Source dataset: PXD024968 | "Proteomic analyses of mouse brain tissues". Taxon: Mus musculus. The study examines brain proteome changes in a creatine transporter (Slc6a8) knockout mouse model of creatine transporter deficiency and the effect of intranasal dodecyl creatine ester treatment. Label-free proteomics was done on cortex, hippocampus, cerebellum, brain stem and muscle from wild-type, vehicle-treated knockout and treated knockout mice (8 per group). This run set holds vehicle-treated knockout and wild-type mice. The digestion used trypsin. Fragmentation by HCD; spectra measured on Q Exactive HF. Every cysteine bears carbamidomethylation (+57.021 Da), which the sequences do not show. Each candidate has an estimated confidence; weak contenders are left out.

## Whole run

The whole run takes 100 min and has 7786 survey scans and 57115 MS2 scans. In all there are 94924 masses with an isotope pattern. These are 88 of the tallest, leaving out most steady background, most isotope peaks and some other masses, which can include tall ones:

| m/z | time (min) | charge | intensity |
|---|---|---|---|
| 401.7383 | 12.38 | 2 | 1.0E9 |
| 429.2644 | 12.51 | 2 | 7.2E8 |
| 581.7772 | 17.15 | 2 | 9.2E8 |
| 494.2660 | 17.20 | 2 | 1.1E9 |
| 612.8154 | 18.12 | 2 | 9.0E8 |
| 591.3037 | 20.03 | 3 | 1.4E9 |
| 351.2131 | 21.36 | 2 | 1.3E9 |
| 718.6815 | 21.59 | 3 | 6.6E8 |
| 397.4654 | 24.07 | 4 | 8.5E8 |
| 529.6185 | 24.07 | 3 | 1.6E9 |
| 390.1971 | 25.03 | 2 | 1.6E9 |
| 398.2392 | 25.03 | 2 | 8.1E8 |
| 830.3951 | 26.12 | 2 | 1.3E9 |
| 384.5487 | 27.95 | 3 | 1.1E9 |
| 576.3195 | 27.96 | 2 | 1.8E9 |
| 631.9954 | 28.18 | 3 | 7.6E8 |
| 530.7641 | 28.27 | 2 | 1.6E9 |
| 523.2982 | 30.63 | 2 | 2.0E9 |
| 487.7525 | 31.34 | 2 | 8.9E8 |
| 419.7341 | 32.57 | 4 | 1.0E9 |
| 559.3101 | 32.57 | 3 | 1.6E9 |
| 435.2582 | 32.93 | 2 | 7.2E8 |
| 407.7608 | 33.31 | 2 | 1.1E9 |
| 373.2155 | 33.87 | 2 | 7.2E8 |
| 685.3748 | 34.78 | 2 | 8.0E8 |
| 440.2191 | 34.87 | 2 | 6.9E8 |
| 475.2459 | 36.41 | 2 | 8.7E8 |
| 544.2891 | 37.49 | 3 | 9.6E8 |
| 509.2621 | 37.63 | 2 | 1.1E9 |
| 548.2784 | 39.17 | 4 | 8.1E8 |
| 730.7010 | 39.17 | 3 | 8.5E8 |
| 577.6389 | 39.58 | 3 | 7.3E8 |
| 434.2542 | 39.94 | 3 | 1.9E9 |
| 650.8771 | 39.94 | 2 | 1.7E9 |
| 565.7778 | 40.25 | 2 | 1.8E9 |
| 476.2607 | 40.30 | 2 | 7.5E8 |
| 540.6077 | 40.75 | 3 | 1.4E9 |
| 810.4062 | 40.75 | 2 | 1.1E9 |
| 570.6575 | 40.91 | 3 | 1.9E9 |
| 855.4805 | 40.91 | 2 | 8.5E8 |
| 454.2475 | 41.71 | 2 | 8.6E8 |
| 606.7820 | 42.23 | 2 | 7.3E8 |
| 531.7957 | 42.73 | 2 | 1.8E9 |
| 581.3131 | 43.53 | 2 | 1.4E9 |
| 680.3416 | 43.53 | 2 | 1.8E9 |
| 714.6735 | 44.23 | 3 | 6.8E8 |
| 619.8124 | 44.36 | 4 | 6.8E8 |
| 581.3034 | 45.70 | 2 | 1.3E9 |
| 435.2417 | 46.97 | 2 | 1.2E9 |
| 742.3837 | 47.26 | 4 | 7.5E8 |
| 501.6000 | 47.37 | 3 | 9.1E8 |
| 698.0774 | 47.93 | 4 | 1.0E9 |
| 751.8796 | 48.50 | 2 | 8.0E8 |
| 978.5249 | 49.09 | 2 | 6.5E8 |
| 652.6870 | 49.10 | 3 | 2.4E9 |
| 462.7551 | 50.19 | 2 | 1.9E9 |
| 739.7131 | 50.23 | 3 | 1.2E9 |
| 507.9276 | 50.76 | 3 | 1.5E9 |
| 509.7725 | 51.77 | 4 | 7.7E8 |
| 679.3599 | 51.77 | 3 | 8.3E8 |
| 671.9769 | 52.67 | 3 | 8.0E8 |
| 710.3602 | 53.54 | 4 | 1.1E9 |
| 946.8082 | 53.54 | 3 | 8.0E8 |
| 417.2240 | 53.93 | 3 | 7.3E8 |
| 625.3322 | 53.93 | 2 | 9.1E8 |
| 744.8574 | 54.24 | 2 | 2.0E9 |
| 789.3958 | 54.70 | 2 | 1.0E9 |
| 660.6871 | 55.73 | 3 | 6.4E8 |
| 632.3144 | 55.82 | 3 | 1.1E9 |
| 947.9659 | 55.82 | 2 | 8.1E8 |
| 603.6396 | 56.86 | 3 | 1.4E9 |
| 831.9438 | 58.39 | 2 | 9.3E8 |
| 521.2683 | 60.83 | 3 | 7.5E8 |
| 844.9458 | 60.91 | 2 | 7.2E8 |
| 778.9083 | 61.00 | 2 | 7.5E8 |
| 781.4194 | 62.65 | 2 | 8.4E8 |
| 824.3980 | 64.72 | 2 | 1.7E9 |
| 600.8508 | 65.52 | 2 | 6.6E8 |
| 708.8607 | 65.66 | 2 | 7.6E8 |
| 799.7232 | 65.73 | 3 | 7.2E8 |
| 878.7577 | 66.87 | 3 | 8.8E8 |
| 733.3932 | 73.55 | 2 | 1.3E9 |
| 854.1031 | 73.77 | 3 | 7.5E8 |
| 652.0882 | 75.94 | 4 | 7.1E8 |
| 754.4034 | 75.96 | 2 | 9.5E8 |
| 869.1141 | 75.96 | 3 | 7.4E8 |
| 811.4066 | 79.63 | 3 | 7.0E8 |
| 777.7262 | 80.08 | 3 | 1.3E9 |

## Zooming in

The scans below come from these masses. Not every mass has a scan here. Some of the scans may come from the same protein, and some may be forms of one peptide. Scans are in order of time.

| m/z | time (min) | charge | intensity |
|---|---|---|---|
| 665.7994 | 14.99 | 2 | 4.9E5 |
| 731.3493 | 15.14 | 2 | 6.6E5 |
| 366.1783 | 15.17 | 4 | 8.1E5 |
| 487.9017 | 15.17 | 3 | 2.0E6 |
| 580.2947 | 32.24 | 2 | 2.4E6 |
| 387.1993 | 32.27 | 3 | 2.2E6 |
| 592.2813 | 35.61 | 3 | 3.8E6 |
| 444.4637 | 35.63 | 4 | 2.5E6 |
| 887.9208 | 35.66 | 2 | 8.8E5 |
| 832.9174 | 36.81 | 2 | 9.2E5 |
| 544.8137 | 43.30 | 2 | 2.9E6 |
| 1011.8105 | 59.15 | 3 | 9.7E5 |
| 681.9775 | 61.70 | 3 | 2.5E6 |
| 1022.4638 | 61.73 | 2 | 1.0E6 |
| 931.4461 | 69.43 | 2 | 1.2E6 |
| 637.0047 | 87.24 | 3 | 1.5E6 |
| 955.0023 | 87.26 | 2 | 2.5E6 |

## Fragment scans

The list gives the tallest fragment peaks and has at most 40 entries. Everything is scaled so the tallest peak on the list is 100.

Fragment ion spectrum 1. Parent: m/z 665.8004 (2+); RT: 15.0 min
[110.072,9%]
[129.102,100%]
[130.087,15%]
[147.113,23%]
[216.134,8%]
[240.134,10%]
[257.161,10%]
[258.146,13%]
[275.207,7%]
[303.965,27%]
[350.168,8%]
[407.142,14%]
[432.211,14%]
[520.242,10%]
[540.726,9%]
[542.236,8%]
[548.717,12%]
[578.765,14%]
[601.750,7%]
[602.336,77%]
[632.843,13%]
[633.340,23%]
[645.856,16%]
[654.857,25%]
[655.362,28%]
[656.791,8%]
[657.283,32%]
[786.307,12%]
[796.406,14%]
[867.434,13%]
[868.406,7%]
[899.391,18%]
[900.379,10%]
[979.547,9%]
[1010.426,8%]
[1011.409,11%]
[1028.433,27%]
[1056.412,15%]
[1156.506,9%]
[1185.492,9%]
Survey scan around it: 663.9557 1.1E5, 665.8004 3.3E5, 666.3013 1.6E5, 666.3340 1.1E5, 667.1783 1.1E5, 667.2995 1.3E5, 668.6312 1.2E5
Interpretation: KSSCDSLDYQK
Match confidence: very strong, 99%
From: Origin recognition complex subunit 1 (Orc1, Q9Z1N2)
Fragment matches: y1-H2O = 129.102, y1-NH3 = 130.087, y1 = 147.113, b2 = 216.134, y2-H2O = 257.161, y2-NH3 = 258.146, int. LDYQ = 520.242, y10 2+ = 601.750, p-H2O 2+ = 656.791, p-NH3 2+ = 657.283, y7 = 868.406, y8-H2O = 1010.426, y8-NH3 = 1011.409, y8 = 1028.433

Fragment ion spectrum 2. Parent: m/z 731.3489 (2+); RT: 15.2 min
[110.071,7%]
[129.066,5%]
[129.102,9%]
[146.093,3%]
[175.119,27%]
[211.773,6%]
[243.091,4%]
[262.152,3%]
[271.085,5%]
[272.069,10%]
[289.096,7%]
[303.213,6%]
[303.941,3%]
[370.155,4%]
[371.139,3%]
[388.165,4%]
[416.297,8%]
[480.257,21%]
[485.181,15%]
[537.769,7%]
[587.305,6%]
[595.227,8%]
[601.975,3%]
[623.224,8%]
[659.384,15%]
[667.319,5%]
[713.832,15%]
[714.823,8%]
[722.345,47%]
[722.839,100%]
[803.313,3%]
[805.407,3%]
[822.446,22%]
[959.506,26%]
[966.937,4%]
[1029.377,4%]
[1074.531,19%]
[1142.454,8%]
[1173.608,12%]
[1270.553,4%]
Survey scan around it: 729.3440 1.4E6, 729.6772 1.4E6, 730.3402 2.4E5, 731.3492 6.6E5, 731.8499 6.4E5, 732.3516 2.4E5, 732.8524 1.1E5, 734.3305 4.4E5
Interpretation: QCVDHYNEIKR
Match confidence: very strong, 99%
From: NADH dehydrogenase [ubiquinone] 1 alpha subcomplex subunit 10, mitochondrial (Ndufa10, Q99LC3)
Fragment matches: imm(H) = 110.071, y1 = 175.119, b2-H2O = 271.085, b2-NH3 = 272.069, b2 = 289.096, y2 = 303.213, b3-H2O = 370.155, b3-NH3 = 371.139, b3 = 388.165, y3 = 416.297, y7 2+ = 480.257, b4-H2O = 485.181, y8 2+ = 537.769, y9 2+ = 587.305, b5-NH3 = 623.224, y5 = 659.384, y10 2+ = 667.319, p-H2O 2+ = 722.345, p-NH3 2+ = 722.839, b6 = 803.313, y6 = 822.446, y7 = 959.506, b8-NH3 = 1029.377, y8 = 1074.531, b9-NH3 = 1142.454, y9 = 1173.608, b10-NH3 = 1270.553

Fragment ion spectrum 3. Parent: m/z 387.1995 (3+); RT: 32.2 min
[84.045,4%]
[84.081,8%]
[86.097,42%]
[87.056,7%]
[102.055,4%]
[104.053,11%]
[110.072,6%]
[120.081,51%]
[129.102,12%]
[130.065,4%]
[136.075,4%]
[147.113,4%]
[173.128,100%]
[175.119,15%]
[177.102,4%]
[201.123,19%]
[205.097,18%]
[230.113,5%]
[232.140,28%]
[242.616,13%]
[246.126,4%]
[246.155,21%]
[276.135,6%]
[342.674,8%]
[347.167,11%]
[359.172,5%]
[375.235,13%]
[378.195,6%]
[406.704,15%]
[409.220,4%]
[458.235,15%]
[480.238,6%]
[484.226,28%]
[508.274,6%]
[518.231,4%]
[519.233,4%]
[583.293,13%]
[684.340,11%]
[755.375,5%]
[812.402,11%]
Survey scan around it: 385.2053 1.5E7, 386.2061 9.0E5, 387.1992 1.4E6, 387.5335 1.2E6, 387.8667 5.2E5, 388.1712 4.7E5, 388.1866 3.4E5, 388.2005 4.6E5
Interpretation: SLFGATVHDGR
Match confidence: very strong, 99%
From: Kelch-like protein 40 (Klhl40, Q9D783)
Fragment matches: imm(L/I) = 86.097, imm(H) = 110.072, imm(F) = 120.081, a2 = 173.128, y1 = 175.119, int. FG-CO = 177.102, b2 = 201.123, int. FG = 205.097, int. GAT = 230.113, y2 = 232.140, y4 2+ = 242.616, int. FGA = 276.135, y6 2+ = 342.674, y3 = 347.167, y7 2+ = 378.195, y8 2+ = 406.704, int. ATVH = 409.220, b5-H2O = 458.235, y9 2+ = 480.238, y4 = 484.226, y5 = 583.293, y6 = 684.340, y7 = 755.375, y8 = 812.402

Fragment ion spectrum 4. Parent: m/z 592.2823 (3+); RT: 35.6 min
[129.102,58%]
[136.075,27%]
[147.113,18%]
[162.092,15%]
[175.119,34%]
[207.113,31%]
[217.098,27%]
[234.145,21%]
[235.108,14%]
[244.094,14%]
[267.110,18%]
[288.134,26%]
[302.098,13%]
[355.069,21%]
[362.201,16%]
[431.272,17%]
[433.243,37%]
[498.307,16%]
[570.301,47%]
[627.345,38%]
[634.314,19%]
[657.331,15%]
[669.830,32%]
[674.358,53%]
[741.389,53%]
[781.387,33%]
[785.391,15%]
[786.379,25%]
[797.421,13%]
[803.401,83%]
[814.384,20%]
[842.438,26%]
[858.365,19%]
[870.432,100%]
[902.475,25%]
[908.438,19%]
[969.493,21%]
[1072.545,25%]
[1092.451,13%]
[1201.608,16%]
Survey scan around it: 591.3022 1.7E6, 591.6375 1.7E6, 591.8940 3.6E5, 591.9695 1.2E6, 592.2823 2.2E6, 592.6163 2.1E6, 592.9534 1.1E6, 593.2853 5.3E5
Interpretation: FSAMHEFQNLHAQSK
Match confidence: very strong, 99%
From: Glycogen [starch] synthase, muscle (Gys1, Q9Z1E4)
Fragment matches: y1-H2O = 129.102, y1 = 147.113, a2 = 207.113, b2-H2O = 217.098, y2 = 234.145, b2 = 235.108, b3-H2O = 288.134, y3 = 362.201, y4 = 433.243, y5 = 570.301, y11 2+ = 669.830, y7 = 797.421, y14 2+ = 814.384, y9 = 1072.545, b9 = 1092.451, y10 = 1201.608
Likely interfering peptide: VRELENEVENEQKR/3 at m/z 591.30, with y1 = 175.119, y3 = 431.272, b5 = 627.345, y5 = 674.358, b6 = 741.389, y6 = 803.401, b7 = 870.432, b8 = 969.493

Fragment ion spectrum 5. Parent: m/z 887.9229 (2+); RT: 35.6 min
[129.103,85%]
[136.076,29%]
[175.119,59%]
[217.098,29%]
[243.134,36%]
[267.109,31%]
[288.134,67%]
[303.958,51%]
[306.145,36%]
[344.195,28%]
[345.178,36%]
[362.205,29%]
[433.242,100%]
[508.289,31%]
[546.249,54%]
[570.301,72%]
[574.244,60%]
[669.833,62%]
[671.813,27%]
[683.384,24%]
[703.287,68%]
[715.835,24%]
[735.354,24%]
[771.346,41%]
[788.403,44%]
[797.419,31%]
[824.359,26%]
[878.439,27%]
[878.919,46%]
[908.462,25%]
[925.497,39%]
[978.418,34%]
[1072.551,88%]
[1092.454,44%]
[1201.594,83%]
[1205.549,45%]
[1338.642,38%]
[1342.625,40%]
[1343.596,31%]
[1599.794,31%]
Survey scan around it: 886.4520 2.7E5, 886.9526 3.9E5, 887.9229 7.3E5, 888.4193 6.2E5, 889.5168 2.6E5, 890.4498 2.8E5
The same neutral mass as scan 4, at another charge and at about the same time. Shared peaks include that scan's b9, y3, y4, y5, y7, y9, y10 and y11 2+.
Interpretation: FSAMHEFQNLHAQSK
Match confidence: very strong, 99%
From: Glycogen [starch] synthase, muscle (Gys1, Q9Z1E4)
Fragment matches: y1-H2O = 129.103, b2-H2O = 217.098, int. HE = 267.109, b3-H2O = 288.134, b3 = 306.145, y3-H2O = 344.195, y3-NH3 = 345.178, y3 = 362.205, y4 = 433.242, a5 = 546.249, y5 = 570.301, b5 = 574.244, y11 2+ = 669.833, b11 2+ = 671.813, y6 = 683.384, b6 = 703.287, y12 2+ = 735.354, b13 2+ = 771.346, y7 = 797.419, p-H2O 2+ = 878.919, y8-NH3 = 908.462, y8 = 925.497, b8 = 978.418, y9 = 1072.551, b9 = 1092.454, y10 = 1201.594, b10 = 1205.549, y11 = 1338.642, b11 = 1342.625

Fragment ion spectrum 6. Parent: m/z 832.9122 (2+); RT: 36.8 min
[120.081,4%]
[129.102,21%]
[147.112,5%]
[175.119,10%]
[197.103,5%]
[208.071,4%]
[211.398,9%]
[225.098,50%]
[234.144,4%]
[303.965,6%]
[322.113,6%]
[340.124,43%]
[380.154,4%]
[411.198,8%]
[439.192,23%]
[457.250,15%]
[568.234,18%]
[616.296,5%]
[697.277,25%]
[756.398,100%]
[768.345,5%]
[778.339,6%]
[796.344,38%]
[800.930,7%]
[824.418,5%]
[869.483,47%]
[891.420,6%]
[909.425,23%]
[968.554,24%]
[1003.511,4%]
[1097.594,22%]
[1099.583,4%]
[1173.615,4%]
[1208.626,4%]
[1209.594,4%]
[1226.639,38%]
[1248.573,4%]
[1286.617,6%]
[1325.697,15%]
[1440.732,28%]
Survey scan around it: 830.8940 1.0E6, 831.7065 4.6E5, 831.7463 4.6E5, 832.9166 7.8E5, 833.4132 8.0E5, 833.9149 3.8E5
Interpretation: SHDVEEVLPTTPANR
Match confidence: very strong, 99%
From: Alpha-sarcoglycan (Sgca, P82350)
Fragment matches: y1 = 175.119, a2 = 197.103, b2 = 225.098, b3-H2O = 322.113, b3 = 340.124, a4 = 411.198, b4 = 439.192, y4 = 457.250, b5 = 568.234, b6 = 697.277, y7 = 756.398, a7 = 768.345, b7-H2O = 778.339, b7 = 796.344, y8 = 869.483, b8-H2O = 891.420, b8 = 909.425, y9 = 968.554, y10 = 1097.594, y11-H2O = 1208.626, y11 = 1226.639, y12 = 1325.697, y13 = 1440.732

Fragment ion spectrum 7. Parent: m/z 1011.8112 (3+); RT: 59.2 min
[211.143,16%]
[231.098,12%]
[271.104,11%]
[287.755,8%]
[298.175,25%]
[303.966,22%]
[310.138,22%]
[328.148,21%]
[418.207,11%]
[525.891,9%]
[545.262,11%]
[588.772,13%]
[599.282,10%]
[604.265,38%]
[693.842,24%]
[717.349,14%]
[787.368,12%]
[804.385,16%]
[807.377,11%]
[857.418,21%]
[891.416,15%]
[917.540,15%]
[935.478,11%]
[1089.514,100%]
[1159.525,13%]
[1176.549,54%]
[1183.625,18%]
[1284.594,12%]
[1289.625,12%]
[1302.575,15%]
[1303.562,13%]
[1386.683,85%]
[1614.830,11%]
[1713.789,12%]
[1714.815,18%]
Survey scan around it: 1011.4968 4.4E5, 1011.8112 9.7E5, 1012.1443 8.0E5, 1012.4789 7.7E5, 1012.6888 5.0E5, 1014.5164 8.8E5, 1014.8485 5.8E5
Interpretation: SNSVDTGPSSSLSTPTEPLSPTSSLGEERN
Match confidence: strong, 90%
From: Glycogen [starch] synthase, muscle (Gys1, Q9Z1E4)
Fragment matches: int. PL = 211.143, int. TE = 231.098, b3-H2O = 271.104, int. PLS = 298.175, int. PTE-H2O = 310.138, int. PTE = 328.148, y3 = 418.207, y10 2+ = 545.262, y11 2+ = 588.772, b6 = 604.265, y13 2+ = 693.842, y6 = 717.349, y7-NH3 = 787.368, y7 = 804.385, y16 2+ = 857.418, y8 = 891.416, y10 = 1089.514, y11-NH3 = 1159.525, y11 = 1176.549, y12 = 1289.625, b14-H2O = 1302.575, b14-NH3 = 1303.562, y13 = 1386.683

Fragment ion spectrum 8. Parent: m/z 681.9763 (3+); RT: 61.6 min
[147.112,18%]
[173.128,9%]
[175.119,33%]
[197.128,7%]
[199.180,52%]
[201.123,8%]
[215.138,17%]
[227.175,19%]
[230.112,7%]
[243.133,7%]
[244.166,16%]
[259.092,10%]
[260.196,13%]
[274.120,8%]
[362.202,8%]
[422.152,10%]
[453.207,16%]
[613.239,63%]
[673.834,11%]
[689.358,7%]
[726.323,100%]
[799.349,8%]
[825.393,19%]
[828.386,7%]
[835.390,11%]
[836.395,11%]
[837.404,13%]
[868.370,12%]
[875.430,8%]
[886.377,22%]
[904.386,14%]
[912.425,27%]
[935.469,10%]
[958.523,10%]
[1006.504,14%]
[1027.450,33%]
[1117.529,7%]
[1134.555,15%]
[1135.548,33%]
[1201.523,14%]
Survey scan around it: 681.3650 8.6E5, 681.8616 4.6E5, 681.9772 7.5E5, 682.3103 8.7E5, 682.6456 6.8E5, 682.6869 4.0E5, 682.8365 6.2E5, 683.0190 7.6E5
Interpretation: ELKDSEDSLDSVLCYDR
Match confidence: very strong, 99%
From: Kelch-like protein 40 (Klhl40, Q9D783)
Fragment matches: int. SL-CO = 173.128, y1 = 175.119, int. SL = 201.123, a2 = 215.138, b2 = 243.133, int. LC = 274.120, y3 = 453.207, y4 = 613.239, y5 = 726.323, b7-H2O = 799.349, y6 = 825.393, b8-H2O = 886.377, b8 = 904.386, y7 = 912.425, y8 = 1027.450, b11-H2O = 1201.523

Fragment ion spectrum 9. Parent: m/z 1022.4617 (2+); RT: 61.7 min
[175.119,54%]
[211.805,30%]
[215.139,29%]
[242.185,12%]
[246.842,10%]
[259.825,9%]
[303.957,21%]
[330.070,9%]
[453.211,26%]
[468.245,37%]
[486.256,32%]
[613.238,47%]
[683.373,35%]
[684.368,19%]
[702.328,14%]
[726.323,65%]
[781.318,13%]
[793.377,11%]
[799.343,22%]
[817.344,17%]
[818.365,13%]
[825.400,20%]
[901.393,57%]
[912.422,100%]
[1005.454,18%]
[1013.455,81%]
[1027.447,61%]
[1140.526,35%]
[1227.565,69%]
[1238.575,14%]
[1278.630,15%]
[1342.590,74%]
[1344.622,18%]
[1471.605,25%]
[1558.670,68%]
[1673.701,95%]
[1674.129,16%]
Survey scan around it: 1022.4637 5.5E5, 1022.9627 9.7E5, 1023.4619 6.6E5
The same neutral mass as scan 8, in a different charge state and at about the same time. Recurring here: scan 8's y1, y3, y4, y5, y6, y7 and y8.
Interpretation: ELKDSEDSLDSVLCYDR
Match confidence: very strong, 99%
From: Kelch-like protein 40 (Klhl40, Q9D783)
Fragment matches: y1 = 175.119, a2 = 215.139, int. LK = 242.185, y3 = 453.211, b4-H2O = 468.245, b4 = 486.256, y4 = 613.238, b6 = 702.328, y5 = 726.323, b7-H2O = 799.343, y6 = 825.400, y15 2+ = 901.393, y7 = 912.422, p-H2O 2+ = 1013.455, y8 = 1027.447, y9 = 1140.526, y10 = 1227.565, y11 = 1342.590, y13 = 1558.670, y14 = 1673.701

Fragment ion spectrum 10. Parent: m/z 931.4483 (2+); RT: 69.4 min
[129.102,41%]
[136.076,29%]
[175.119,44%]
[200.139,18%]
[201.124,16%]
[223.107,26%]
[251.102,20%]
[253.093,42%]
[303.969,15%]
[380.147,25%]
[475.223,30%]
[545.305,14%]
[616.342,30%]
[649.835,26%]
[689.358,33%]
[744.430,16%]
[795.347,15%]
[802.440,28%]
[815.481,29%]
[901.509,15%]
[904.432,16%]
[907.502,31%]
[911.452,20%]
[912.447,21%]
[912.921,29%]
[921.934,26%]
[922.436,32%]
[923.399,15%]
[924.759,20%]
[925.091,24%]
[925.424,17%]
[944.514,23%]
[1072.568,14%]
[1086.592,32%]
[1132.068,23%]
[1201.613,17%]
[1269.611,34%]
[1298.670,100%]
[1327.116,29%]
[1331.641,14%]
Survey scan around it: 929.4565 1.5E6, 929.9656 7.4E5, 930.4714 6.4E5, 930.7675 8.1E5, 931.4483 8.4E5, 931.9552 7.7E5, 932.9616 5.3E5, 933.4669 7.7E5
Interpretation: no peptide assigned
A peptide near this m/z would explain some peaks: HDCDLLREQYEEEQEAKAELQR/3 at m/z 930.43, with y1 = 175.119, b2 = 253.093, y4 = 545.305, y5 = 616.342, y8 = 944.514, y9 = 1072.568, y10 = 1201.613

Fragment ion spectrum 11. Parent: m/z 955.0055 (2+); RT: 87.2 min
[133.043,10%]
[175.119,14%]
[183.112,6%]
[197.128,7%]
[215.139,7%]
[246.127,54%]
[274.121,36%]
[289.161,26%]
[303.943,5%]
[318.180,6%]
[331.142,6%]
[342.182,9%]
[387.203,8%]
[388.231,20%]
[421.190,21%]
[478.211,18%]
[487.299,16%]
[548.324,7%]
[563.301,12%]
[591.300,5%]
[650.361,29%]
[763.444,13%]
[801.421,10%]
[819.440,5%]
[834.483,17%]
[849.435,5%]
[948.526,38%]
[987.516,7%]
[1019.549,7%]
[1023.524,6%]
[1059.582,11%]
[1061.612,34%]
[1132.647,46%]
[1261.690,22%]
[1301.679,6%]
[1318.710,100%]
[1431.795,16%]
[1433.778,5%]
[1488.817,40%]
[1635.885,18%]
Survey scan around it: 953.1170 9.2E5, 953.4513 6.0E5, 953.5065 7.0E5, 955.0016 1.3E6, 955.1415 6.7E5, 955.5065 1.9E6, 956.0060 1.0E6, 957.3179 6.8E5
Interpretation: CLFGLGEALNAIYVVGGR
Match confidence: very strong, 99%
From: Kelch-like protein 40 (Klhl40, Q9D783)
Fragment matches: a1 = 133.043, y1 = 175.119, a2 = 246.127, b2 = 274.121, y3 = 289.161, int. LFG = 318.180, y4 = 388.231, b3 = 421.190, b4 = 478.211, y5 = 487.299, a5 = 563.301, b5 = 591.300, y6 = 650.361, y7 = 763.444, y8 = 834.483, y9 = 948.526, y10 = 1061.612, y11 = 1132.647, y12 = 1261.690, y13-NH3 = 1301.679, y13 = 1318.710, y14 = 1431.795, y15 = 1488.817, y16 = 1635.885

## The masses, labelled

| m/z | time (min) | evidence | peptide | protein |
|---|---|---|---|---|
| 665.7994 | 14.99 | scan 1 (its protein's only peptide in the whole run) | KSSCDSLDYQK | Orc1 (rests on one peptide) |
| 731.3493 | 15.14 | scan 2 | QCVDHYNEIKR | Ndufa10 |
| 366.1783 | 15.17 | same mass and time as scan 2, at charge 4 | QCVDHYNEIKR | Ndufa10 |
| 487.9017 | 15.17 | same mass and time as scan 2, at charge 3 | QCVDHYNEIKR | Ndufa10 |
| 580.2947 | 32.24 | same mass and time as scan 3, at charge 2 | SLFGATVHDGR | Klhl40 |
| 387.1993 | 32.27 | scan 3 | SLFGATVHDGR | Klhl40 |
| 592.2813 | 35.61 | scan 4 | FSAMHEFQNLHAQSK | Gys1 |
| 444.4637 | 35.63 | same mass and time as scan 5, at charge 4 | FSAMHEFQNLHAQSK | Gys1 |
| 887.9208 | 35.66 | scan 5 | FSAMHEFQNLHAQSK | Gys1 |
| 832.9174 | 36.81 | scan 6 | SHDVEEVLPTTPANR | Sgca |
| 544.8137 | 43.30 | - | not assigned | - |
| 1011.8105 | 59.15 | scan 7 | SNSVDTGPSSSLSTPTEPLSPTSSLGEERN | Gys1 |
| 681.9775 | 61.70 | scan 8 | ELKDSEDSLDSVLCYDR | Klhl40 |
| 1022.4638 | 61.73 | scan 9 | ELKDSEDSLDSVLCYDR | Klhl40 |
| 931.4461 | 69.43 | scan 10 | not assigned | - |
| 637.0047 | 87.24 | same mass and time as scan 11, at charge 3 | CLFGLGEALNAIYVVGGR | Klhl40 |
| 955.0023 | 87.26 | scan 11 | CLFGLGEALNAIYVVGGR | Klhl40 |

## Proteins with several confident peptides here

- Scans 3, 8, 9 and 11: 3 peptides of Kelch-like protein 40 (Klhl40, Q9D783). These scans cover residues 403-437 and 501-511 of its 621 residues.
- Scans 4, 5 and 7: 2 peptides of Glycogen [starch] synthase, muscle (Gys1, Q9Z1E4). These scans cover residues 287-301 and 709-738 of its 738 residues.